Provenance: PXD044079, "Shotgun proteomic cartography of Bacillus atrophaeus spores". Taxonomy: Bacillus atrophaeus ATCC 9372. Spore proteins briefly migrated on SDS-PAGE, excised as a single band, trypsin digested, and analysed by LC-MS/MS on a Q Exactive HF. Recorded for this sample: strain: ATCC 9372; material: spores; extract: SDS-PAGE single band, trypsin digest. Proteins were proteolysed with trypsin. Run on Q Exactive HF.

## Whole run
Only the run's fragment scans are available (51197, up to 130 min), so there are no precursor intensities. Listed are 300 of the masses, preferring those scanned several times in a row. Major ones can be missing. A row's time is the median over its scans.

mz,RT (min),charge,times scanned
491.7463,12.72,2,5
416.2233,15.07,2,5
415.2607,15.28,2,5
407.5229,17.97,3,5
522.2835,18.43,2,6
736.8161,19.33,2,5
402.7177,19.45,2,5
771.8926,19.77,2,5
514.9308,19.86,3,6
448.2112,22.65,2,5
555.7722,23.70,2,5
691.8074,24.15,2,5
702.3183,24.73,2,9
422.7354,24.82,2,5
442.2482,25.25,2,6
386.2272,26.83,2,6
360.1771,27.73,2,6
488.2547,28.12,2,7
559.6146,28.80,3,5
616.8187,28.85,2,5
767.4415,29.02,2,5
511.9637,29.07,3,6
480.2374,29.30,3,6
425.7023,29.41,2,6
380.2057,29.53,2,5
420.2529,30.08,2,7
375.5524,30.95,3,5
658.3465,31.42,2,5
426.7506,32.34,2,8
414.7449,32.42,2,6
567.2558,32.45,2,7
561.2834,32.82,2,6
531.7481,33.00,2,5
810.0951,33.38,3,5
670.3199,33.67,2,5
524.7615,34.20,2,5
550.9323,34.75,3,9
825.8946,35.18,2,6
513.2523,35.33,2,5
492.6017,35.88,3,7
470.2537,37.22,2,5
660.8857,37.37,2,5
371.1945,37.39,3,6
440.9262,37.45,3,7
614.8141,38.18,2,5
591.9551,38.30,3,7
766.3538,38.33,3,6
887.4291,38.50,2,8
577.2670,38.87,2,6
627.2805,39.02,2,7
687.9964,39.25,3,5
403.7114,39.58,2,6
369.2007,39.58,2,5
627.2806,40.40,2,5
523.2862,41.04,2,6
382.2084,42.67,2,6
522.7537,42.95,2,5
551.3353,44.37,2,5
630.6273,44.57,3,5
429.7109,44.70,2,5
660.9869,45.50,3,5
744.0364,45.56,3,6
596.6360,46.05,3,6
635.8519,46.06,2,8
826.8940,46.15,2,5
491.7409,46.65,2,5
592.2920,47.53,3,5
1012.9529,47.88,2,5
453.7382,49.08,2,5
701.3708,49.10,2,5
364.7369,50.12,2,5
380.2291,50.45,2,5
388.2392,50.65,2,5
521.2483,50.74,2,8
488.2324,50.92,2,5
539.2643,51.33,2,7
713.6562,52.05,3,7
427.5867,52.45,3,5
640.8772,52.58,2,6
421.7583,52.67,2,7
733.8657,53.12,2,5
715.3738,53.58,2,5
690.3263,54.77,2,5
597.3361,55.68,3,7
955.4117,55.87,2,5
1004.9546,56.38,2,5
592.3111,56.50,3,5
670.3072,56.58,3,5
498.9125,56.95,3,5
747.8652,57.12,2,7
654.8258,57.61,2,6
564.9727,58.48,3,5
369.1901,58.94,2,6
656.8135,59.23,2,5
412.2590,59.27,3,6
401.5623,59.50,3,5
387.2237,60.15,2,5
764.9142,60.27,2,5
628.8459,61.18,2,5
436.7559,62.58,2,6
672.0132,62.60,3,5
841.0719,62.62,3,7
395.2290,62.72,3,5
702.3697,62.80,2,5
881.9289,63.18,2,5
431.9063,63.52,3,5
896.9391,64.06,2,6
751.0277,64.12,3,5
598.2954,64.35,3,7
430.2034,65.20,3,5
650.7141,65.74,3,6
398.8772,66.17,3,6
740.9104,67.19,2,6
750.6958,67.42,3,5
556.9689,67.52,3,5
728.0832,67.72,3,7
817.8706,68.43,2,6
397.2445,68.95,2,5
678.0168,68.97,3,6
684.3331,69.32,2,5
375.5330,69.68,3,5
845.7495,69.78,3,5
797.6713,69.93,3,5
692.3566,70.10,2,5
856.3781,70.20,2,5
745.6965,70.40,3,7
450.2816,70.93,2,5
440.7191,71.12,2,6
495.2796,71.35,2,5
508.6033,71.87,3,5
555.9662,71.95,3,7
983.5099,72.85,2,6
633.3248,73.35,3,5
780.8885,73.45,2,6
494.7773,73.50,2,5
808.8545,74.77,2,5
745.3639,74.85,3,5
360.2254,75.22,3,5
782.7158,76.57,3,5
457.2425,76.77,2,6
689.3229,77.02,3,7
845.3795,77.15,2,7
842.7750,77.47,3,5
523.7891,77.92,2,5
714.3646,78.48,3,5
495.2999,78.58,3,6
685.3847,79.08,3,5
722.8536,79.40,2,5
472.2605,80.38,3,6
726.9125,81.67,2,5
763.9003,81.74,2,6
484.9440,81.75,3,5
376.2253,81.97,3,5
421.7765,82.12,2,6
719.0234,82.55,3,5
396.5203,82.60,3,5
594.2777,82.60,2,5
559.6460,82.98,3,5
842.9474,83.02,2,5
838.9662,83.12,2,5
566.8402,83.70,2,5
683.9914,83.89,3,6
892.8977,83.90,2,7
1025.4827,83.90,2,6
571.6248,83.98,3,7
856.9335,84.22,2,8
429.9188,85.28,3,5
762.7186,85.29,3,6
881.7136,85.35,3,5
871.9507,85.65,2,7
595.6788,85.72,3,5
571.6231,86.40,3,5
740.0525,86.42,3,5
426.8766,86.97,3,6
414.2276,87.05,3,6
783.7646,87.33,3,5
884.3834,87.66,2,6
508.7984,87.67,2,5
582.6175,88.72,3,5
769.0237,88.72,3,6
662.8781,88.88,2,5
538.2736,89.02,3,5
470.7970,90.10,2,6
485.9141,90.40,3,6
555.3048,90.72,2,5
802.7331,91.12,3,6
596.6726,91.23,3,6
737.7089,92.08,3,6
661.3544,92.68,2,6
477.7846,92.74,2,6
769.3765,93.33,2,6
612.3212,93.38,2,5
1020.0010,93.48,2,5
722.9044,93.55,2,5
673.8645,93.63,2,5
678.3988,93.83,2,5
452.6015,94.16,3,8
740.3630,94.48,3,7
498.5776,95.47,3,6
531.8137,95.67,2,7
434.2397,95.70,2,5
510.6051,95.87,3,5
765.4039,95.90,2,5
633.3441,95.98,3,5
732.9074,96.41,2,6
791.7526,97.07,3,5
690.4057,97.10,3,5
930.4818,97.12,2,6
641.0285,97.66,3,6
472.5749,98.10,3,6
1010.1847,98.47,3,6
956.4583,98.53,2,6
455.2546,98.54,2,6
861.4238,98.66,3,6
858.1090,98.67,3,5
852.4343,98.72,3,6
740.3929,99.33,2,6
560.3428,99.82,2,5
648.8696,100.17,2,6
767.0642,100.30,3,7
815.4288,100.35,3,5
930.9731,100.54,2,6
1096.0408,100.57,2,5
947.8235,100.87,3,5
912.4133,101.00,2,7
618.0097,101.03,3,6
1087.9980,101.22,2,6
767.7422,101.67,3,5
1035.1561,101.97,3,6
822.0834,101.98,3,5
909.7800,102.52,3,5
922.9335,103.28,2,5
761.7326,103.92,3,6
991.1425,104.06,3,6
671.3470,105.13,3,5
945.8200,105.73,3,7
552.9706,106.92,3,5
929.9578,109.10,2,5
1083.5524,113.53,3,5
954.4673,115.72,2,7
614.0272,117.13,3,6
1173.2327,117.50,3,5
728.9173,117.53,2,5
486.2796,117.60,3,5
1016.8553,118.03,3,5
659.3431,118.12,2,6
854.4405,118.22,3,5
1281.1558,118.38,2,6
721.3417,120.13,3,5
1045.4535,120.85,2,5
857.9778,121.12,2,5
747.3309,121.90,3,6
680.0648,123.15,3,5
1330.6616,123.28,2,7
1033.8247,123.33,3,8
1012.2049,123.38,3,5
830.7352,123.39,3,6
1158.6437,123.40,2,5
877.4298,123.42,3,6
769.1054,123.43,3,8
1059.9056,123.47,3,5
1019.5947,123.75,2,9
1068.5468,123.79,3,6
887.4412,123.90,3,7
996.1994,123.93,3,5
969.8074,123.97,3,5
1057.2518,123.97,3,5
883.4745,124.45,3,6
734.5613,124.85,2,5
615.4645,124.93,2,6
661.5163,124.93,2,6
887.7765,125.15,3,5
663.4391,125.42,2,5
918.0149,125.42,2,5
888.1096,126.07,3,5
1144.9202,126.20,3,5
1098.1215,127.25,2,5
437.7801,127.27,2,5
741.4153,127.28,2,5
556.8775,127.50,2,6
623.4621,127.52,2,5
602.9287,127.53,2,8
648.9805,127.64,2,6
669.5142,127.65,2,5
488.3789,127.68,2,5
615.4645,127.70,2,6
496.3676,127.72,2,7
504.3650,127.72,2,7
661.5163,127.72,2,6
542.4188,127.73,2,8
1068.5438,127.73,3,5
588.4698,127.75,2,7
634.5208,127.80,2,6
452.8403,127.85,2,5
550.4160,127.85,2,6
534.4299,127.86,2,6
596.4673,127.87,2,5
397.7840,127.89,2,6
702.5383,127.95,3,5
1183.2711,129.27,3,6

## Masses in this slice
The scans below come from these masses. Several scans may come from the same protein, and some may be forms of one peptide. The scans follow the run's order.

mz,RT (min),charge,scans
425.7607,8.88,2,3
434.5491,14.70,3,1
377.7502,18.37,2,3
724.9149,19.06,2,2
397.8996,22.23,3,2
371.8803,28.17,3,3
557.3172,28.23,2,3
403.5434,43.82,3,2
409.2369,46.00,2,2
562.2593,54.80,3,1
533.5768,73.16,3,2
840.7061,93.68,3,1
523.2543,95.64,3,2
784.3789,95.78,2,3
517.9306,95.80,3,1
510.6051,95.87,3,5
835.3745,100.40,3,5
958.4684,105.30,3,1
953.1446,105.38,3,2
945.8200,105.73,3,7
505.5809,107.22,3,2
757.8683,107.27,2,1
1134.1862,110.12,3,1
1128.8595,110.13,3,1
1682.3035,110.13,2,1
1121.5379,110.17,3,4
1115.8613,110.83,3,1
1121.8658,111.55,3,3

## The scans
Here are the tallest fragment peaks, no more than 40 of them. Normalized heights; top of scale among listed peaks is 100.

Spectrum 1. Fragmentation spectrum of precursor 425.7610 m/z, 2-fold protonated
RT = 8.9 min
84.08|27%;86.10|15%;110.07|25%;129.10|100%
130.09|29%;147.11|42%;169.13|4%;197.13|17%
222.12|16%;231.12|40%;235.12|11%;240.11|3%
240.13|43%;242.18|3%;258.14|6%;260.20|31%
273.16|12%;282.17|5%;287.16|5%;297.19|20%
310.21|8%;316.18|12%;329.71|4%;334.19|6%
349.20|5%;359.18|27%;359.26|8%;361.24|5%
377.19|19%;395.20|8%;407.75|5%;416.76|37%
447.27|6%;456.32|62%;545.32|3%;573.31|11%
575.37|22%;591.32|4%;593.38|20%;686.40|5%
Putative peptide: EKHPVIK
ID confidence: 99%
Peak annotations:
* 84.08 = imm(K-NH3)
* 86.10 = imm(L/I)
* 110.07 = imm(H)
* 129.10 = y1-H2O
* 130.09 = y1-NH3
* 147.11 = y1
* 169.13 = internal PV-CO
* 197.13 = internal PV
* 235.12 = internal HP
* 240.13 = b2-H2O
* 242.18 = y2-H2O
* 258.14 = b2
* 260.20 = y2
* 287.16 = b5-H2O++
* 297.19 = y5++
* 310.21 = internal PVI
* 334.19 = internal HPV
* 359.26 = y3
* 361.24 = y6++
* 377.19 = b3-H2O
* 395.20 = b3
* 416.76 = parent-H2O++
* 447.27 = internal HPVI
* 456.32 = y4
* 573.31 = b5-H2O
* 593.38 = y5
* 686.40 = b6-H2O

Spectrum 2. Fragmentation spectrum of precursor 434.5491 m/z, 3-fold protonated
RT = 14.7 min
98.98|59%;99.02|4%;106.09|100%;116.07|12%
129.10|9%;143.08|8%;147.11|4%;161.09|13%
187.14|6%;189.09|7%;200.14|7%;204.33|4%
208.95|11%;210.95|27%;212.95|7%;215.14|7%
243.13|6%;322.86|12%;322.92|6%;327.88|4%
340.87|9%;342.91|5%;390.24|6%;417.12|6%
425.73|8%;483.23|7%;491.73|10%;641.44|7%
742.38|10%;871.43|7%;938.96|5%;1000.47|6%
Putative peptide: STLEESQHTAAK
ID confidence: 99%
Peak annotations:
* 129.10 = y1-H2O
* 147.11 = y1
* 161.09 = a2
* 189.09 = b2
* 200.14 = y2-H2O
* 390.24 = y4
* 491.73 = y9-H2O++
* 742.38 = y7
* 871.43 = y8
* 1000.47 = y9

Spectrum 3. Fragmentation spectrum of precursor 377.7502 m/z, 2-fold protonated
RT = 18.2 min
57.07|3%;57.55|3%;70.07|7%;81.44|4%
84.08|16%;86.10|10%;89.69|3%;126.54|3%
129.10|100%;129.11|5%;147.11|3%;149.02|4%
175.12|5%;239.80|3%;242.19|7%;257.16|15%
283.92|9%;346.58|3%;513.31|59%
Putative peptide: LKPGAIR
ID confidence: 70%
Peak annotations:
* 70.07 = imm(P)
* 84.08 = imm(K-NH3)
* 86.10 = imm(L/I)
* 129.11 = imm(R)
* 175.12 = y1
* 242.19 = b2
* 257.16 = y5++
* 513.31 = y5

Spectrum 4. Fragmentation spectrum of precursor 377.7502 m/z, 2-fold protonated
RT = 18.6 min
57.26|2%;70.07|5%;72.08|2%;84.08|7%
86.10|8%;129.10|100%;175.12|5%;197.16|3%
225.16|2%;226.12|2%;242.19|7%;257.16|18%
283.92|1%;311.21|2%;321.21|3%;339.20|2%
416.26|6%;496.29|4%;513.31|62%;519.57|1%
Putative peptide: LKPGAIR
ID confidence: 99%
Peak annotations:
* 70.07 = imm(P)
* 84.08 = imm(K-NH3)
* 86.10 = imm(L/I)
* 175.12 = y1
* 225.16 = b2-NH3
* 226.12 = internal PGA
* 242.19 = b2
* 257.16 = y5++
* 321.21 = y6++
* 339.20 = internal PGAI
* 416.26 = y4
* 496.29 = y5-NH3
* 513.31 = y5

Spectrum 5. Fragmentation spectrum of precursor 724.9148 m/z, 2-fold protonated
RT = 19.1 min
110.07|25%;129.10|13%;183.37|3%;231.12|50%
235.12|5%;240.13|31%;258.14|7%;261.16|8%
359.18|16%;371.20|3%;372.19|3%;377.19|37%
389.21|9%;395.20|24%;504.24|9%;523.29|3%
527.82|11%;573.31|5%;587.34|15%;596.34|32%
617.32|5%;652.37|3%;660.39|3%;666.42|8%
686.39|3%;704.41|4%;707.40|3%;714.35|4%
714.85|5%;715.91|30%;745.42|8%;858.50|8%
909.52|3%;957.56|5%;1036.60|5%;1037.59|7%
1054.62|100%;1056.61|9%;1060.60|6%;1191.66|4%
Against scan 1, this peptide measures about 598.31 Da heavier. Shared peaks include scan 1's b2 and b3. Moved by the same mass, divided by the ion's charge: scan 1's y1 to 745.42 (y6 here), y2 to 858.50 (y7 here), y4 to 1054.62 (y9 here), y5++ to 596.34 (y10++ here), y6++ to 660.39 (y11++ here).
Putative peptide: EKHPVIKIDQNK
ID confidence: 99%
Peak annotations:
* 110.07 = imm(H)
* 129.10 = y1-H2O
* 235.12 = internal HP
* 240.13 = b2-H2O
* 258.14 = b2
* 261.16 = y2
* 371.20 = y3-H2O
* 372.19 = y3-NH3
* 377.19 = b3-H2O
* 389.21 = y3
* 395.20 = b3
* 504.24 = y4
* 527.82 = y9++
* 573.31 = b5-H2O
* 587.34 = y10-H2O++
* 596.34 = y10++
* 617.32 = y5
* 660.39 = y11++
* 666.42 = internal PVIKID
* 686.39 = b6-H2O
* 704.41 = b6
* 715.91 = parent-H2O++
* 745.42 = y6
* 858.50 = y7
* 1036.60 = y9-H2O
* 1037.59 = y9-NH3
* 1054.62 = y9
* 1060.60 = b9

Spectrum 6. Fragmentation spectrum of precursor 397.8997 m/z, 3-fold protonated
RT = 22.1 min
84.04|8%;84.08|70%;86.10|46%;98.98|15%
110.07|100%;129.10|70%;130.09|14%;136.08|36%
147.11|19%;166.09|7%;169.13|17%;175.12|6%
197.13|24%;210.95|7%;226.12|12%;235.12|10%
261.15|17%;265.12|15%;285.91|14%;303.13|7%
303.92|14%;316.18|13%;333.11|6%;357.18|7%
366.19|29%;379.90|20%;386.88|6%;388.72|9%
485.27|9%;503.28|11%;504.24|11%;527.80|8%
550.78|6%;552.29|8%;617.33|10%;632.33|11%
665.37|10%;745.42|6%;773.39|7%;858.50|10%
Against scan 5, this peptide measures about 257.14 Da lighter. Shared peaks include that scan's y2, y4, y5, y6 and y7.
Putative peptide: HPVIKIDQNK
ID confidence: 99%
Peak annotations:
* 84.04 = imm(Q-NH3)
* 84.08 = imm(K-NH3)
* 86.10 = imm(L/I)
* 110.07 = imm(H)
* 129.10 = y1-H2O
* 130.09 = y1-NH3
* 147.11 = y1
* 235.12 = b2
* 261.15 = y2
* 316.18 = b3-H2O
* 485.27 = internal KIDQ
* 504.24 = y4
* 617.33 = y5
* 745.42 = y6
* 858.50 = y7

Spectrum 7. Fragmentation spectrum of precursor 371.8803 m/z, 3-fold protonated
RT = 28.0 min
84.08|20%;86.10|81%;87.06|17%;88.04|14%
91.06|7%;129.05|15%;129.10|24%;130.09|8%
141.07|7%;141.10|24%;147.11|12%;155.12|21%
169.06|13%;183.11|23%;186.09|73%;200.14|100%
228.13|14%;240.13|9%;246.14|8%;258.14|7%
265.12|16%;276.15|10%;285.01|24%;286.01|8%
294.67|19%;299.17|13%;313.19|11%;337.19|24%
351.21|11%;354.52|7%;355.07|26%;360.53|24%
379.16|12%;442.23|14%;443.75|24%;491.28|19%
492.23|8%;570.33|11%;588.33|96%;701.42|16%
Putative peptide: NIANLPSKEK
ID confidence: 99%
Peak annotations:
* 84.08 = imm(K-NH3)
* 86.10 = imm(L/I)
* 87.06 = a1
* 129.10 = y1-H2O
* 130.09 = y1-NH3
* 147.11 = y1
* 186.09 = internal AN
* 200.14 = a2
* 228.13 = b2
* 246.14 = y4++
* 258.14 = y2-H2O
* 276.15 = y2
* 294.67 = y5++
* 299.17 = b3
* 313.19 = internal PSK
* 351.21 = y6++
* 442.23 = internal PSKE
* 443.75 = y8++
* 491.28 = y4
* 570.33 = y5-H2O
* 588.33 = y5
* 701.42 = y6

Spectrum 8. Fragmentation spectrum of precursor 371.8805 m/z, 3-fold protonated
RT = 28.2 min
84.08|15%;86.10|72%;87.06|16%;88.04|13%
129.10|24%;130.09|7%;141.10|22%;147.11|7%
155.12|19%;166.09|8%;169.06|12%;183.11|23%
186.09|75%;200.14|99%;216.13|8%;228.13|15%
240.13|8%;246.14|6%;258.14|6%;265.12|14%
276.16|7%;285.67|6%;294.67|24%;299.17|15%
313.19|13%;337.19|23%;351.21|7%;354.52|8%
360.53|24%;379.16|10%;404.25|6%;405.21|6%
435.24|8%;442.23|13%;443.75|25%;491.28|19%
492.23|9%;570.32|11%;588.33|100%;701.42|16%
Same precursor as scan 7 and at about the same time. Shared peaks include that scan's y2, y4, y4++, y5, y5++, y6, y6++ and y8++.
Putative peptide: NIANLPSKEK
ID confidence: 99%
Peak annotations:
* 84.08 = imm(K-NH3)
* 86.10 = imm(L/I)
* 87.06 = a1
* 129.10 = y1-H2O
* 130.09 = y1-NH3
* 147.11 = y1
* 186.09 = internal AN
* 200.14 = a2
* 216.13 = internal SK
* 228.13 = b2
* 246.14 = y4++
* 258.14 = y2-H2O
* 276.16 = y2
* 285.67 = y5-H2O++
* 294.67 = y5++
* 299.17 = b3
* 313.19 = internal PSK
* 351.21 = y6++
* 404.25 = y3
* 435.24 = y8-NH3++
* 442.23 = internal PSKE
* 443.75 = y8++
* 491.28 = y4
* 570.32 = y5-H2O
* 588.33 = y5
* 701.42 = y6

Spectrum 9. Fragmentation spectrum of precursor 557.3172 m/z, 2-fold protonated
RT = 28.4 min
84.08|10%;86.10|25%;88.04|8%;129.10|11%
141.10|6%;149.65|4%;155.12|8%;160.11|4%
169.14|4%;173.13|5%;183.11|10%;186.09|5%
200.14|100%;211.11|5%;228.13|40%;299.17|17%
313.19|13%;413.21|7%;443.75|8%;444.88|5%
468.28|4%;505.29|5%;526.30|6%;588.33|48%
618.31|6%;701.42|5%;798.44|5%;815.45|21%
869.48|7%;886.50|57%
The same neutral mass as scan 8, at another charge and at about the same time. The peaks in common include scan 8's b2, b3, y5, y6 and y8++.
Putative peptide: NIANLPSKEK
ID confidence: 90%
Peak annotations:
* 84.08 = imm(K-NH3)
* 86.10 = imm(L/I)
* 129.10 = y1-H2O
* 186.09 = internal AN
* 200.14 = a2
* 211.11 = b2-NH3
* 228.13 = b2
* 299.17 = b3
* 313.19 = internal PSK
* 413.21 = b4
* 443.75 = y8++
* 526.30 = b5
* 588.33 = y5
* 701.42 = y6
* 798.44 = y7-NH3
* 815.45 = y7
* 869.48 = y8-NH3
* 886.50 = y8

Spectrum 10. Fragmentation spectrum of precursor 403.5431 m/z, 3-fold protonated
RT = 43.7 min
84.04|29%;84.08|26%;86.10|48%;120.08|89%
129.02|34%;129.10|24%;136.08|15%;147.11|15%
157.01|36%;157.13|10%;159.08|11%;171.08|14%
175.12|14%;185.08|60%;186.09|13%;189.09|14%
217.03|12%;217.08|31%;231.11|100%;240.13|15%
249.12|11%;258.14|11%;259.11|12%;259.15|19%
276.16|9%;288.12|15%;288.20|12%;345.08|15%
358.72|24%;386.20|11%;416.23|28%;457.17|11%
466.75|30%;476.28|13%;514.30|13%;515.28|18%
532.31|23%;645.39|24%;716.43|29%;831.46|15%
Putative peptide: EFTDALQKEK
ID confidence: 99%
Peak annotations:
* 84.04 = imm(E-H2O)
* 84.08 = imm(K-NH3)
* 86.10 = imm(L/I)
* 120.08 = imm(F)
* 129.10 = y1-H2O
* 147.11 = y1
* 189.09 = internal TD-CO
* 217.08 = internal TD
* 249.12 = a2
* 258.14 = y2-H2O
* 259.11 = b2-H2O
* 276.16 = y2
* 288.12 = internal TDA
* 358.72 = y6++
* 416.23 = y7++
* 466.75 = y8++
* 514.30 = y4-H2O
* 515.28 = y4-NH3
* 532.31 = y4
* 645.39 = y5
* 716.43 = y6
* 831.46 = y7

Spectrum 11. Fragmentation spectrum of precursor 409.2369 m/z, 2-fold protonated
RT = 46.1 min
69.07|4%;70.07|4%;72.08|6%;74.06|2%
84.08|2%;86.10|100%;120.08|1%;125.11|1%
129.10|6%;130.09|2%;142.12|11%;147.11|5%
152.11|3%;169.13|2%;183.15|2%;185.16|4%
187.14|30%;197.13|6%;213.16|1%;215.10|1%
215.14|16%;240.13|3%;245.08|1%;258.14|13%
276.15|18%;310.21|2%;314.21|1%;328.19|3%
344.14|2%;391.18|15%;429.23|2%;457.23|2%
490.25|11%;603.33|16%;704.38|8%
Putative peptide: ITLVDEK
ID confidence: 99%
Peak annotations:
* 72.08 = imm(V)
* 74.06 = imm(T)
* 84.08 = imm(K-NH3)
* 86.10 = imm(L/I)
* 129.10 = y1-H2O
* 130.09 = y1-NH3
* 147.11 = y1
* 185.16 = internal LV-CO
* 187.14 = a2
* 197.13 = b2-H2O
* 213.16 = internal LV
* 215.10 = internal VD
* 215.14 = b2
* 245.08 = internal DE
* 258.14 = y2-H2O
* 276.15 = y2
* 310.21 = b3-H2O
* 314.21 = internal TLV
* 328.19 = internal LVD
* 344.14 = internal VDE
* 391.18 = y3
* 429.23 = internal TLVD
* 457.23 = internal LVDE
* 490.25 = y4
* 603.33 = y5
* 704.38 = y6

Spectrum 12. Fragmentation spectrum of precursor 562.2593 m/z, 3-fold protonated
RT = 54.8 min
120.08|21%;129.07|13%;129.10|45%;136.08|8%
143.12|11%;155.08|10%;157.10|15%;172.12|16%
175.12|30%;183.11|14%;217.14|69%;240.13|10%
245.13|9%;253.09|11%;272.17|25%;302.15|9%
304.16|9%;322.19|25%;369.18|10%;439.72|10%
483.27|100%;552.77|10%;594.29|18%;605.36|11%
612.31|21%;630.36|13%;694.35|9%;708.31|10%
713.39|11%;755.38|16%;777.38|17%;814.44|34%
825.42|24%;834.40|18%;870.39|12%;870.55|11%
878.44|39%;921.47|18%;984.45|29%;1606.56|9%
Putative peptide: no reliable match

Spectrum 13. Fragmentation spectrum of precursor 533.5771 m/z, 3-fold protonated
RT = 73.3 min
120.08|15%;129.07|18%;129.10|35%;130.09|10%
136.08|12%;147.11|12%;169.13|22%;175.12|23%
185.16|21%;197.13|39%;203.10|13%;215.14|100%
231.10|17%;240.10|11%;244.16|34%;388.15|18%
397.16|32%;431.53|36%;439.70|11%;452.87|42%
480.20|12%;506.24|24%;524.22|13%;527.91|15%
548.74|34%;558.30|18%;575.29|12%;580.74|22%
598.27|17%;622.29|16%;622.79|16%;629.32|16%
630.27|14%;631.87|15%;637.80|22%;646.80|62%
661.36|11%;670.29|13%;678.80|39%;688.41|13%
Putative peptide: ELPVSDNIASVNM(+15.99)R and a calcium ion in place of two protons (+37.947 Da), position not fixed by the fragments
ID confidence: 40%
Peak annotations:
* 175.12 = y1
* 215.14 = a2
* 452.87 = y12+++
* 527.91 = parent-NH3+++
* 548.74 = y10-CH4SO++
* 558.30 = y5-CH4SO
* 580.74 = y10++
* 598.27 = y11-CH4SO++
* 622.29 = y5
* 630.27 = y11++
* 646.80 = y12-CH4SO++
* 670.29 = y12-NH3++
* 678.80 = y12++

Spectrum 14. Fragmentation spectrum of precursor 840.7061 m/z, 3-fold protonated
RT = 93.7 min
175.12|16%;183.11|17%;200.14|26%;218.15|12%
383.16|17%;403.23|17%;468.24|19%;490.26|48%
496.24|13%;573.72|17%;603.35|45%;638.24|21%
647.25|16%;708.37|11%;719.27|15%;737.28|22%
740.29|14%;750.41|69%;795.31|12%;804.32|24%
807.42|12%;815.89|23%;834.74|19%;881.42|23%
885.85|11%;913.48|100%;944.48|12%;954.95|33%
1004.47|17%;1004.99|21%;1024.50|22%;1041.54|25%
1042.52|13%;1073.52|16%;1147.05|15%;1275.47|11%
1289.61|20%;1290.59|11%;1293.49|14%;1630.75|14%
Putative peptide: EM(+15.99)HWHPNTDEWQYFISGQAK
ID confidence: 90%
Peak annotations:
* 200.14 = y2-H2O
* 218.15 = y2
* 403.23 = y4
* 490.26 = y5
* 573.72 = b9-H2O++
* 603.35 = y6
* 638.24 = b10-H2O++
* 647.25 = b10++
* 719.27 = b5-H2O
* 737.28 = b5
* 740.29 = b11++
* 750.41 = y7
* 795.31 = b12-H2O++
* 804.32 = b12++
* 885.85 = b13++
* 913.48 = y8
* 1024.50 = y9-NH3
* 1041.54 = y9
* 1275.47 = b10-H2O
* 1293.49 = b10

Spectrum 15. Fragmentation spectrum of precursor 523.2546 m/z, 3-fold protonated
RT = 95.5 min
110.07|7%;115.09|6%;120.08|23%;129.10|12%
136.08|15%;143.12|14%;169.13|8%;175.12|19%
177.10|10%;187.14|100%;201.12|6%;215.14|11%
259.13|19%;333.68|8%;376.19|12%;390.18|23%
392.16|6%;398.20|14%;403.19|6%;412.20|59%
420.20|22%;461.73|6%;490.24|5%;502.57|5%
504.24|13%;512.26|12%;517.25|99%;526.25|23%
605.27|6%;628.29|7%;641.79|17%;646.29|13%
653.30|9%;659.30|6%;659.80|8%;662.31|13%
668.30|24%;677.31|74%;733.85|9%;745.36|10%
Putative peptide: TIASALVEVEPGGMR with a calcium ion in place of two protons (+37.947 Da); the site is not settled
ID confidence: 90%
Peak annotations:
* 175.12 = y1
* 187.14 = a2
* 215.14 = b2
* 259.13 = y5++
* 420.20 = y4
* 517.25 = y5
* 628.29 = y6-H2O
* 641.79 = y12++
* 646.29 = y6
* 668.30 = y13-H2O++
* 677.31 = y13++
* 733.85 = y14++
* 745.36 = y7

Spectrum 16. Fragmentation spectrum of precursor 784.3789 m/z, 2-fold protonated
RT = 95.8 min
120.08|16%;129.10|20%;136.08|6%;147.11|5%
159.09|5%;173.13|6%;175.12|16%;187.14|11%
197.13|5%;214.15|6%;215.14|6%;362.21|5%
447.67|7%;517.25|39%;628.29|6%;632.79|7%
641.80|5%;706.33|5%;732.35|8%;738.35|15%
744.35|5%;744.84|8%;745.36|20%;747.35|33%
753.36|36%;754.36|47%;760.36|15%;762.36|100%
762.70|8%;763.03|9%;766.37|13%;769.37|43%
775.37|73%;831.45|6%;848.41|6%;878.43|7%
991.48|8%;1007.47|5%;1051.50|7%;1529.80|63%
Putative peptide: TIASALVEVEPGGMR plus a calcium ion in place of two protons (+37.947 Da), site not determined
ID confidence: 35%
Peak annotations:
* 175.12 = y1
* 187.14 = a2
* 197.13 = b2-H2O
* 215.14 = b2
* 447.67 = y8-H2O++
* 517.25 = y5
* 628.29 = y6-H2O
* 632.79 = y12-H2O++
* 641.80 = y12++
* 745.36 = y7
* 775.37 = parent-H2O++
* 1051.50 = b10

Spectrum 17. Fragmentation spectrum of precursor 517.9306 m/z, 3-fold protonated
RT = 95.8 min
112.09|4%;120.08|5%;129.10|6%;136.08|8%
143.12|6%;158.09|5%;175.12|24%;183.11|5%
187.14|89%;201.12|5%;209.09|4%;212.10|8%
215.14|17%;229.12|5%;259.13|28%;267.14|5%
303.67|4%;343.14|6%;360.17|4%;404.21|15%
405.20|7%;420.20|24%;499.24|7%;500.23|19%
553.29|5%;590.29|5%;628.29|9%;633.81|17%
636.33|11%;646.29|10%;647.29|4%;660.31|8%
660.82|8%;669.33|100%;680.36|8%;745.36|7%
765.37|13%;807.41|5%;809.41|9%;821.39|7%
Compared with scan 15, this peptide measures about 15.97 Da lighter. Shared peaks include scan 15's b2, y1, y4, y5++, y6 and y7. Shifted by that mass, divided by the ion's charge: that scan's y12++ to 633.81, y13++ to 669.33.
Putative peptide: TIASALVEVEPGGMR with a sodium ion in place of a proton (+21.982 Da) (unlocalised)
ID confidence: 90%
Peak annotations:
* 112.09 = imm(R-NH3)
* 158.09 = y1-NH3
* 175.12 = y1
* 187.14 = a2
* 201.12 = internal VE-CO
* 212.10 = internal PGG
* 215.14 = b2
* 229.12 = internal VE
* 259.13 = y5++
* 343.14 = internal PGGM
* 420.20 = y4
* 500.23 = y5-NH3
* 590.29 = y11++
* 628.29 = y6-H2O
* 633.81 = y12++
* 646.29 = y6
* 660.31 = y13-H2O++
* 660.82 = y13-NH3++
* 669.33 = y13++
* 745.36 = y7

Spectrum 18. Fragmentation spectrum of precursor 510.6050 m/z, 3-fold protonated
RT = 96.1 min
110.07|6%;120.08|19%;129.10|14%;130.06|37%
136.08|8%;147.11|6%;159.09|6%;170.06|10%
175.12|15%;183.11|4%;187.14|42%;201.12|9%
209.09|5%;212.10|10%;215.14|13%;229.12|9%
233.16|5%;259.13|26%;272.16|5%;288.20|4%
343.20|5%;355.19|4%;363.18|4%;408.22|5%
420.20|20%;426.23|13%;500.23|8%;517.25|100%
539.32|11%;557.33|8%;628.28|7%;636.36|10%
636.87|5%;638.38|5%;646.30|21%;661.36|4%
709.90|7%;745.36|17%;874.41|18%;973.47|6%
Relative to scan 17, the neutral mass is about 21.98 Da lighter. Recurring here: that scan's b2, y1, y4, y5++, y6 and y7.
Putative peptide: TIASALVEVEPGGMR
ID confidence: 99%
Peak annotations:
* 175.12 = y1
* 187.14 = a2
* 201.12 = internal VE-CO
* 212.10 = internal PGG
* 215.14 = b2
* 229.12 = internal VE
* 259.13 = y5++
* 272.16 = internal IAS
* 343.20 = internal IASA
* 355.19 = b4-H2O
* 363.18 = y3
* 420.20 = y4
* 426.23 = b5-H2O
* 500.23 = y5-NH3
* 517.25 = y5
* 539.32 = b6-H2O
* 557.33 = b6
* 628.28 = y6-H2O
* 638.38 = b7-H2O
* 646.30 = y6
* 745.36 = y7
* 874.41 = y8
* 973.47 = y9

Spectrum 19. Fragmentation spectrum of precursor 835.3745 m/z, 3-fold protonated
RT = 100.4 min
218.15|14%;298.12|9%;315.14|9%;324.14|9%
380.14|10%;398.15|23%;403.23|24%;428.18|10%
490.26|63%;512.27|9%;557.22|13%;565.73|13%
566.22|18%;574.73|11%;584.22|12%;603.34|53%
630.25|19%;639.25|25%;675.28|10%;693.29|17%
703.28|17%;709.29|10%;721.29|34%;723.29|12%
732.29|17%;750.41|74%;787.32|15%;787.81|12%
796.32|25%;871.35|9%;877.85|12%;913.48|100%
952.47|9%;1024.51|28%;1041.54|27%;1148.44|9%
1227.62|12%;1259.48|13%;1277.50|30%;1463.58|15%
Against scan 14, the neutral mass is about 15.99 Da lighter. Recurring here: that scan's y2, y4, y5, y6, y7, y8 and y9. Shifted by that mass, divided by the ion's charge: that scan's b5 to 721.29, b10 to 1277.50, b10++ to 639.25, b11++ to 732.29, b12++ to 796.32.
Putative peptide: EMHWHPNTDEWQYFISGQAK
ID confidence: 99%
Peak annotations:
* 218.15 = y2
* 315.14 = internal WQ
* 324.14 = internal HW
* 380.14 = b3-H2O
* 398.15 = b3
* 403.23 = y4
* 428.18 = internal PNTD
* 490.26 = y5
* 512.27 = y9-H2O++
* 557.22 = internal PNTDE
* 565.73 = b9-H2O++
* 566.22 = b4-H2O
* 574.73 = b9++
* 584.22 = b4
* 603.34 = y6
* 630.25 = b10-H2O++
* 639.25 = b10++
* 693.29 = a5
* 703.28 = b5-H2O
* 721.29 = b5
* 723.29 = b11-H2O++
* 732.29 = b11++
* 750.41 = y7
* 787.32 = b12-H2O++
* 787.81 = b12-NH3++
* 796.32 = b12++
* 877.85 = b13++
* 913.48 = y8
* 1024.51 = y9-NH3
* 1041.54 = y9
* 1227.62 = y10
* 1259.48 = b10-H2O
* 1277.50 = b10
* 1463.58 = b11

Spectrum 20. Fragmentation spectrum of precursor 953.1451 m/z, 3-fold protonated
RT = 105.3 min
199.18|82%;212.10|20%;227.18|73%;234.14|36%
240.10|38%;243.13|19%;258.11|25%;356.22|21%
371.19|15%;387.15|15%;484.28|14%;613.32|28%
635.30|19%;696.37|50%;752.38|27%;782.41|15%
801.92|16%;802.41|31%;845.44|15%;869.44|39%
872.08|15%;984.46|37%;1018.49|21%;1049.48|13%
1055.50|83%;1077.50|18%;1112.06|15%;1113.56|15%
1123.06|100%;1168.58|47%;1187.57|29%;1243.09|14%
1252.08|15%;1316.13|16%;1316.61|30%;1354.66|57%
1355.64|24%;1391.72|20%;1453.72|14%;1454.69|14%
Putative peptide: LLEQEPITTDGGKVWIADSSNFTVSK, carrying a sodium ion in place of a proton (+21.982 Da) at an undetermined site
ID confidence: 90%
Peak annotations:
* 199.18 = a2
* 227.18 = b2
* 234.14 = y2
* 240.10 = internal EQ-H2O
* 243.13 = internal LE
* 258.11 = internal EQ
* 356.22 = b3
* 371.19 = internal LEQ
* 484.28 = b4
* 635.30 = b5
* 752.38 = b14++
* 782.41 = y7
* 845.44 = b7
* 869.44 = y8
* 984.46 = y9
* 1055.50 = y10
* 1112.06 = y21++
* 1168.58 = y11
* 1187.57 = y22++
* 1243.09 = y23-NH3++
* 1316.13 = y24++
* 1354.66 = y12
* 1453.72 = y13

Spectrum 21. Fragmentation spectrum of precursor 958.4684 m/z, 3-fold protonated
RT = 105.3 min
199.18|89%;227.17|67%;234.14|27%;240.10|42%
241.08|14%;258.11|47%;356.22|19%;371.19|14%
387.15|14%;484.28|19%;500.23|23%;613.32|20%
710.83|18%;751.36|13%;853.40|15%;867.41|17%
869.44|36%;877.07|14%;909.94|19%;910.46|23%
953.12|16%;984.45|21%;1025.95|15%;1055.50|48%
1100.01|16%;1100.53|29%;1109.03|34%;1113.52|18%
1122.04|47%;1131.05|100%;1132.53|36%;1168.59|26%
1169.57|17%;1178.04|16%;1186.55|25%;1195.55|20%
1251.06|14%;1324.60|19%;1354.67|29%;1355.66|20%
Putative peptide: LLEQEPITTDGGKVWIADSSNFTVSK with a calcium ion in place of two protons (+37.947 Da) (unlocalised)
ID confidence: 40%
Peak annotations:
* 199.18 = a2
* 227.17 = b2
* 234.14 = y2
* 240.10 = internal EQ-H2O
* 258.11 = internal EQ
* 356.22 = b3
* 371.19 = internal LEQ
* 387.15 = internal EQE
* 484.28 = b4
* 500.23 = internal LEQE
* 613.32 = b5
* 710.83 = b13++
* 751.36 = b14-H2O++
* 853.40 = b15++
* 869.44 = y8
* 909.94 = b16++
* 984.45 = y9
* 1025.95 = y19++
* 1055.50 = y10
* 1122.04 = y21-H2O++
* 1131.05 = y21++
* 1168.59 = y11
* 1186.55 = y22-H2O++
* 1195.55 = y22++
* 1251.06 = y23-NH3++
* 1354.67 = y12

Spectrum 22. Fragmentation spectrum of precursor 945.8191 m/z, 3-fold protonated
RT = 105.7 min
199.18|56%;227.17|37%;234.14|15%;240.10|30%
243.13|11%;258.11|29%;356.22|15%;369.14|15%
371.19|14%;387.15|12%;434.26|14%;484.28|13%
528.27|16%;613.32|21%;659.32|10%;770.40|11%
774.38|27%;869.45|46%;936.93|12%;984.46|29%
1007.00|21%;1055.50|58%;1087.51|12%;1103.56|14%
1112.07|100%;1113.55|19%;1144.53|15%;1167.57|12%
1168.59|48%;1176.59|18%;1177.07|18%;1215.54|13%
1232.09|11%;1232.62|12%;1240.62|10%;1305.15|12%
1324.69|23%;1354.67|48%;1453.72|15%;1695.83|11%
Relative to scan 20, this peptide measures about 21.98 Da lighter. Shared peaks include that scan's y2, y8, y9, y10, y11, y12, y13 and y21++. Moved by the same mass, divided by the ion's charge: scan 20's b5 to 613.32, y22++ to 1176.59, y24++ to 1305.15.
Putative peptide: LLEQEPITTDGGKVWIADSSNFTVSK
ID confidence: 99%
Peak annotations:
* 199.18 = a2
* 227.17 = b2
* 234.14 = y2
* 240.10 = internal EQ-H2O
* 243.13 = internal LE
* 258.11 = internal EQ
* 356.22 = b3
* 369.14 = internal EQE-H2O
* 371.19 = internal LEQ
* 387.15 = internal EQE
* 434.26 = y4
* 484.28 = b4
* 528.27 = internal PITTD
* 613.32 = b5
* 869.45 = y8
* 984.46 = y9
* 1007.00 = y19++
* 1055.50 = y10
* 1103.56 = y21-NH3++
* 1112.07 = y21++
* 1167.57 = y22-H2O++
* 1168.59 = y11
* 1176.59 = y22++
* 1232.09 = y23-NH3++
* 1240.62 = y23++
* 1305.15 = y24++
* 1354.67 = y12
* 1453.72 = y13

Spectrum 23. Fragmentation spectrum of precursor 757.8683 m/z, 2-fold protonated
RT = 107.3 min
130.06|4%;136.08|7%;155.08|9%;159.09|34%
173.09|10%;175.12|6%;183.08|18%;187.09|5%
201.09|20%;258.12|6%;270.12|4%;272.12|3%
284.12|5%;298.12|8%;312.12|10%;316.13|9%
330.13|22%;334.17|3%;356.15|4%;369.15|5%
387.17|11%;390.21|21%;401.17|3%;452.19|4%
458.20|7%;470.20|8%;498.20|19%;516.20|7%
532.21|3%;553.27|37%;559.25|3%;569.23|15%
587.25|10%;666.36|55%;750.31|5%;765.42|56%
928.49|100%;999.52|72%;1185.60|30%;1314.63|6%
Putative peptide: EAEWAYVIYGSAR
ID confidence: 99%
Peak annotations:
* 136.08 = imm(Y)
* 159.09 = imm(W)
* 173.09 = a2
* 175.12 = y1
* 183.08 = b2-H2O
* 201.09 = b2
* 258.12 = internal WA
* 298.12 = internal EW-H2O
* 312.12 = b3-H2O
* 316.13 = internal EW
* 330.13 = b3
* 334.17 = internal AYV
* 369.15 = internal AEW-H2O
* 387.17 = internal AEW
* 390.21 = y4
* 458.20 = internal AEWA
* 498.20 = b4-H2O
* 516.20 = b4
* 553.27 = y5
* 559.25 = a5
* 569.23 = b5-H2O
* 587.25 = b5
* 666.36 = y6
* 750.31 = b6
* 765.42 = y7
* 928.49 = y8
* 999.52 = y9
* 1185.60 = y10
* 1314.63 = y11

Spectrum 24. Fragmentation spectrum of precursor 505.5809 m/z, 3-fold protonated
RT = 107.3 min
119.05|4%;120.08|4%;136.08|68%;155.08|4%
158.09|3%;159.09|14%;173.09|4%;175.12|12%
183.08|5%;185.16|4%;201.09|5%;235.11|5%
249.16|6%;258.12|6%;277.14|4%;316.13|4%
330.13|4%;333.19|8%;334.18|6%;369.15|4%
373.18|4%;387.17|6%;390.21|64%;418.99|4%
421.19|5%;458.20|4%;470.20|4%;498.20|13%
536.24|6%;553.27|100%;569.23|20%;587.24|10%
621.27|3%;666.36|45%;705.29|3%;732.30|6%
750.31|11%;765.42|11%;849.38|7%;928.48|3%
Same neutral mass as scan 23, in a different charge state and at about the same time. Shared peaks include that scan's b3, b5, b6, y1, y4, y5, y6 and y7.
Putative peptide: EAEWAYVIYGSAR
ID confidence: 99%
Peak annotations:
* 136.08 = imm(Y)
* 158.09 = y1-NH3
* 159.09 = imm(W)
* 173.09 = a2
* 175.12 = y1
* 183.08 = b2-H2O
* 201.09 = b2
* 235.11 = internal AY
* 258.12 = internal WA
* 277.14 = y5++
* 316.13 = internal EW
* 330.13 = b3
* 333.19 = y3
* 334.18 = internal AYV
* 369.15 = internal AEW-H2O
* 373.18 = y4-NH3
* 387.17 = internal AEW
* 390.21 = y4
* 421.19 = internal WAY
* 458.20 = internal AEWA
* 498.20 = b4-H2O
* 536.24 = y5-NH3
* 553.27 = y5
* 569.23 = b5-H2O
* 587.24 = b5
* 666.36 = y6
* 732.30 = b6-H2O
* 750.31 = b6
* 765.42 = y7
* 849.38 = b7

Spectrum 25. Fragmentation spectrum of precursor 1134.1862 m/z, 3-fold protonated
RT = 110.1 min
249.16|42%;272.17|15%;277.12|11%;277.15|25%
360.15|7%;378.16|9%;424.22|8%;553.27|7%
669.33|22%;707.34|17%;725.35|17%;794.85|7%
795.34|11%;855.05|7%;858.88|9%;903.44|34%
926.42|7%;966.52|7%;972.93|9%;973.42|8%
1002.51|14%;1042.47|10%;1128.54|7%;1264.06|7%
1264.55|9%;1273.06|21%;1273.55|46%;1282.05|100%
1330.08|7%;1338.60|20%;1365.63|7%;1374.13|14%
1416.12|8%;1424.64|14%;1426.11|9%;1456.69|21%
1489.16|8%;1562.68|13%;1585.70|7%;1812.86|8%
Putative peptide: YIFETALPGSLENDQVEGPNGEVPHPFSYR with a calcium ion in place of two protons (+37.947 Da); the site is not settled
ID confidence: 40%
Peak annotations:
* 249.16 = a2
* 277.12 = internal FE
* 277.15 = b2
* 360.15 = internal FET-H2O
* 378.16 = internal FET
* 424.22 = b3
* 553.27 = b4
* 669.33 = y5
* 707.34 = b6-H2O
* 725.35 = b6
* 903.44 = y7
* 1002.51 = y8
* 1273.06 = y23-H2O++
* 1273.55 = y23-NH3++
* 1282.05 = y23++
* 1330.08 = y24-NH3++
* 1338.60 = y24++
* 1365.63 = y25-NH3++
* 1374.13 = y25++
* 1416.12 = y26-NH3++
* 1424.64 = y26++
* 1456.69 = y13
* 1489.16 = y27++
* 1562.68 = y28++
* 1812.86 = y16

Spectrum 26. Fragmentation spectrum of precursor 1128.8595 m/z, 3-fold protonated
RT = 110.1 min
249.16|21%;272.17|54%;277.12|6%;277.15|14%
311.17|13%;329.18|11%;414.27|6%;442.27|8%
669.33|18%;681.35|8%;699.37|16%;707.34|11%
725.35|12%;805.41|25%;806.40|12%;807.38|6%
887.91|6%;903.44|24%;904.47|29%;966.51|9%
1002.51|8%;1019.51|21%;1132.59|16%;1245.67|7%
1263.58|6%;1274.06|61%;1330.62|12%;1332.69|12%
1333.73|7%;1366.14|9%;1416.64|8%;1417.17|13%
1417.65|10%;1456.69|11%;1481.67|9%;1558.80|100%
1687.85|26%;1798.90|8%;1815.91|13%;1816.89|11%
Putative peptide: YIFETALPGSLENDQVEGPNGEVPHPFSYR + a sodium ion in place of a proton (+21.982 Da) (site open)
ID confidence: 40%
Peak annotations:
* 249.16 = a2
* 277.15 = b2
* 669.33 = y5
* 707.34 = b6-H2O
* 725.35 = b6
* 903.44 = y7
* 1002.51 = y8
* 1330.62 = y24++
* 1366.14 = y25++
* 1456.69 = y13

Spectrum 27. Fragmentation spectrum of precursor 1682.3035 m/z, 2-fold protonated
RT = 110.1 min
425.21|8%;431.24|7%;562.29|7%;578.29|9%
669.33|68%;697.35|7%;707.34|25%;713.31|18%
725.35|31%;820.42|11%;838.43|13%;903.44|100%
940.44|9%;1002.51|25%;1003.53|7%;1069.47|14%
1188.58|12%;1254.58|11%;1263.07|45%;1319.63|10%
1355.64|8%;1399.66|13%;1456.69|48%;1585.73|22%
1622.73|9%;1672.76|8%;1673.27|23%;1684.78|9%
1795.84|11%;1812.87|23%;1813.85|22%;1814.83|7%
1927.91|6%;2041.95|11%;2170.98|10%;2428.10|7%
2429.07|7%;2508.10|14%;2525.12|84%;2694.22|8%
Putative peptide: YIFETALPGSLENDQVEGPNGEVPHPFSYR at M+1
ID confidence: 99%
Peak annotations:
* 425.21 = y3
* 431.24 = internal VPHP
* 669.33 = y5
* 697.35 = a6
* 707.34 = b6-H2O
* 725.35 = b6
* 820.42 = b7-H2O
* 838.43 = b7
* 903.44 = y7
* 1002.51 = y8
* 1188.58 = y10
* 1254.58 = y23-NH3++
* 1263.07 = y23++
* 1319.63 = y24++
* 1399.66 = y12
* 1456.69 = y13
* 1585.73 = y14
* 1673.27 = parent-NH3++
* 1684.78 = y15
* 1795.84 = y16-NH3
* 1812.87 = y16
* 1927.91 = y17
* 2041.95 = y18
* 2170.98 = y19
* 2428.10 = y22
* 2508.10 = y23-NH3
* 2525.12 = y23
* 2694.22 = b25

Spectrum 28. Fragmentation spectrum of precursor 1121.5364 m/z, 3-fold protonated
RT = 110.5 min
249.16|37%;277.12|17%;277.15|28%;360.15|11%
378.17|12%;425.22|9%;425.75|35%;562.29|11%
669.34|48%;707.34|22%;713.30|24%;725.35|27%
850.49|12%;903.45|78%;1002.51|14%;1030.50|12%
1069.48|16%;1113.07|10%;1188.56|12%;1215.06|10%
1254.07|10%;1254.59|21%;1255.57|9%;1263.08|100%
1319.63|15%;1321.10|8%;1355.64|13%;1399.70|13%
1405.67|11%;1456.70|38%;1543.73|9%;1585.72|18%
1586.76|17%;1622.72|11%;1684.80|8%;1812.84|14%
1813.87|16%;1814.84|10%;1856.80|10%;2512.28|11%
Putative peptide: YIFETALPGSLENDQVEGPNGEVPHPFSYR
ID confidence: 90%
Peak annotations:
* 249.16 = a2
* 277.12 = internal FE
* 277.15 = b2
* 360.15 = internal FET-H2O
* 378.17 = internal FET
* 425.22 = y3
* 669.34 = y5
* 707.34 = b6-H2O
* 725.35 = b6
* 903.45 = y7
* 1002.51 = y8
* 1188.56 = y10
* 1254.07 = y23-H2O++
* 1254.59 = y23-NH3++
* 1263.08 = y23++
* 1319.63 = y24++
* 1399.70 = y12
* 1405.67 = y26++
* 1456.70 = y13
* 1543.73 = y28++
* 1585.72 = y14
* 1684.80 = y15
* 1812.84 = y16

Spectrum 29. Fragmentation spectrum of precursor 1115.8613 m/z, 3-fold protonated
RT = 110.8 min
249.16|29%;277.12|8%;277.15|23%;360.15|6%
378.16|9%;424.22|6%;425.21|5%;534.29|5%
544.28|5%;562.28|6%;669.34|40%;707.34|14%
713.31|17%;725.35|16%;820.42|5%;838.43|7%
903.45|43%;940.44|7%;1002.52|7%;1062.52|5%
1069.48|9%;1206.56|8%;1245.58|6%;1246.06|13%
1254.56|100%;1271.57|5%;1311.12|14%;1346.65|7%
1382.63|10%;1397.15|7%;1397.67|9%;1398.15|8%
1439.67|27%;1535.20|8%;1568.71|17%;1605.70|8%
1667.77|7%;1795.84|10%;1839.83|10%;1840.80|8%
Against scan 28, this peptide measures about 17.03 Da lighter. Recurring here: that scan's b2, b6, y3, y5, y7 and y8. Shifted by that mass, divided by the ion's charge: that scan's y13 to 1439.67, y14 to 1568.71, y15 to 1667.77, y16 to 1795.84, y23++ to 1254.56.
Putative peptide: YIFETALPGSLENDQVEGPN(-17.03)GEVPHPFSYR
ID confidence: 70%
Peak annotations:
* 249.16 = a2
* 277.12 = internal FE
* 277.15 = b2
* 360.15 = internal FET-H2O
* 378.16 = internal FET
* 424.22 = b3
* 425.21 = y3
* 669.34 = y5
* 707.34 = b6-H2O
* 725.35 = b6
* 820.42 = b7-H2O
* 838.43 = b7
* 903.45 = y7
* 1002.52 = y8
* 1245.58 = y23-H2O++
* 1246.06 = y23-NH3++
* 1254.56 = y23++
* 1311.12 = y24++
* 1346.65 = y25++
* 1382.63 = y12
* 1397.15 = y26++
* 1439.67 = y13
* 1535.20 = y28++
* 1568.71 = y14
* 1667.77 = y15
* 1795.84 = y16

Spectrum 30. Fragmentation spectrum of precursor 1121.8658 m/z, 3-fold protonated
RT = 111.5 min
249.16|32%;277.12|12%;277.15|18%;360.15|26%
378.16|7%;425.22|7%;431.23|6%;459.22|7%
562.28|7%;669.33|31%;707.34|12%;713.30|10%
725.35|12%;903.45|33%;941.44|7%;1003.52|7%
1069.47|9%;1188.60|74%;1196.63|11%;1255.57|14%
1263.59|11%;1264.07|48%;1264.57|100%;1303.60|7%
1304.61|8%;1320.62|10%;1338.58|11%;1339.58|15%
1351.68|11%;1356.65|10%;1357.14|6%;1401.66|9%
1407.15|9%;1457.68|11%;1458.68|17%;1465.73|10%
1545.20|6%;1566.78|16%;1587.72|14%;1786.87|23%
Relative to scan 28, the neutral mass is about 0.99 Da heavier. Shared peaks include scan 28's b2, b6, y3, y5 and y7. Moved by the same mass, divided by the ion's charge: scan 28's y13 to 1457.68, y23++ to 1263.59.
Putative peptide: YIFETALPGSLENDQVEGPN(+0.98)GEVPHPFSYR
ID confidence: 80%
Peak annotations:
* 249.16 = a2
* 277.15 = b2
* 378.16 = internal FET
* 425.22 = y3
* 669.33 = y5
* 707.34 = b6-H2O
* 725.35 = b6
* 903.45 = y7
* 1263.59 = y23++
* 1303.60 = y11
* 1304.61 = y11 M+1
* 1457.68 = y13
* 1458.68 = y13 M+1

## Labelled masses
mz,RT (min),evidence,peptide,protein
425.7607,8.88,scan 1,EKHPVIK,Oxalate decarboxylase (A0ABN3ZFJ5)
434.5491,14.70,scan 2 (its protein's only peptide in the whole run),STLEESQHTAAK,Competence protein (A0ABM5LUV0) (rests on one peptide)
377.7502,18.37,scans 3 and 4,LKPGAIR,Oxalate decarboxylase (A0ABN3ZFJ5)
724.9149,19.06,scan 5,EKHPVIKIDQNK,Oxalate decarboxylase (A0ABN3ZFJ5)
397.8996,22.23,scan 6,HPVIKIDQNK,Oxalate decarboxylase (A0ABN3ZFJ5)
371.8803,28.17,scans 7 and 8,NIANLPSKEK,Oxalate decarboxylase (A0ABN3ZFJ5)
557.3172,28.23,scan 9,NIANLPSKEK,Oxalate decarboxylase (A0ABN3ZFJ5)
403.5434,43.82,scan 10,EFTDALQKEK,Oxalate decarboxylase (A0ABN3ZFJ5)
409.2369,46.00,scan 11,ITLVDEK,Oxalate decarboxylase (A0ABN3ZFJ5)
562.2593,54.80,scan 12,unknown,-
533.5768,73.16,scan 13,"ELPVSDNIASVNM(+15.99)R and a calcium ion in place of two protons (+37.947 Da), position not fixed by the fragments (only a guess)","Oxalate decarboxylase (A0ABN3ZFJ5), if the peptide is right"
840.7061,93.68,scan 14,EM(+15.99)HWHPNTDEWQYFISGQAK,Oxalate decarboxylase (A0ABN3ZFJ5)
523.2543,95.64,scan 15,TIASALVEVEPGGMR with a calcium ion in place of two protons (+37.947 Da) (unlocalised),Oxalate decarboxylase (A0ABN3ZFJ5)
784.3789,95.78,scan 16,"TIASALVEVEPGGMR, carrying a calcium ion in place of two protons (+37.947 Da) at an undetermined site (only a guess)","Oxalate decarboxylase (A0ABN3ZFJ5), if the peptide is right"
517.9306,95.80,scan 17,"TIASALVEVEPGGMR plus a sodium ion in place of a proton (+21.982 Da), site not determined",Oxalate decarboxylase (A0ABN3ZFJ5)
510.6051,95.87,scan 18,TIASALVEVEPGGMR,Oxalate decarboxylase (A0ABN3ZFJ5)
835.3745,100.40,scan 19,EMHWHPNTDEWQYFISGQAK,Oxalate decarboxylase (A0ABN3ZFJ5)
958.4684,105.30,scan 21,"LLEQEPITTDGGKVWIADSSNFTVSK plus a calcium ion in place of two protons (+37.947 Da), site not determined (only a guess)","Oxalate decarboxylase (A0ABN3ZFJ5), if the peptide is right"
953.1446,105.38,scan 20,LLEQEPITTDGGKVWIADSSNFTVSK with a sodium ion in place of a proton (+21.982 Da); the site is not settled,Oxalate decarboxylase (A0ABN3ZFJ5)
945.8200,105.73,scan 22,LLEQEPITTDGGKVWIADSSNFTVSK,Oxalate decarboxylase (A0ABN3ZFJ5)
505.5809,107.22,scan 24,EAEWAYVIYGSAR,Oxalate decarboxylase (A0ABN3ZFJ5)
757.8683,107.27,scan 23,EAEWAYVIYGSAR,Oxalate decarboxylase (A0ABN3ZFJ5)
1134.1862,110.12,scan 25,"YIFETALPGSLENDQVEGPNGEVPHPFSYR and a calcium ion in place of two protons (+37.947 Da), position not fixed by the fragments (only a guess)","Oxalate decarboxylase (A0ABN3ZFJ5), if the peptide is right"
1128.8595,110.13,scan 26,"YIFETALPGSLENDQVEGPNGEVPHPFSYR plus a sodium ion in place of a proton (+21.982 Da), site not determined (only a guess)","Oxalate decarboxylase (A0ABN3ZFJ5), if the peptide is right"
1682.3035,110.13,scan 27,YIFETALPGSLENDQVEGPNGEVPHPFSYR at M+1,Oxalate decarboxylase (A0ABN3ZFJ5)
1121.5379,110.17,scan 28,YIFETALPGSLENDQVEGPNGEVPHPFSYR,Oxalate decarboxylase (A0ABN3ZFJ5)
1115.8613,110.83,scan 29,YIFETALPGSLENDQVEGPN(-17.03)GEVPHPFSYR (uncertain),"Oxalate decarboxylase (A0ABN3ZFJ5), if the peptide is right"
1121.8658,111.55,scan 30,YIFETALPGSLENDQVEGPN(+0.98)GEVPHPFSYR (uncertain),"Oxalate decarboxylase (A0ABN3ZFJ5), if the peptide is right"

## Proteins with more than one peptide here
- Scans 1, 4, 5, 6, 7, 8, 9, 10, 11, 14, 15, 17, 18, 19, 20, 22, 23, 24, 27 and 28: 12 peptides of Oxalate decarboxylase (BATR1942_14555, A0ABN3ZFJ5). These scans cover residues 86-92, 99-118, 190-290 and 366-385 of its 385 residues. Scans 3, 13, 16, 21, 25, 26, 29 and 30 may belong here too.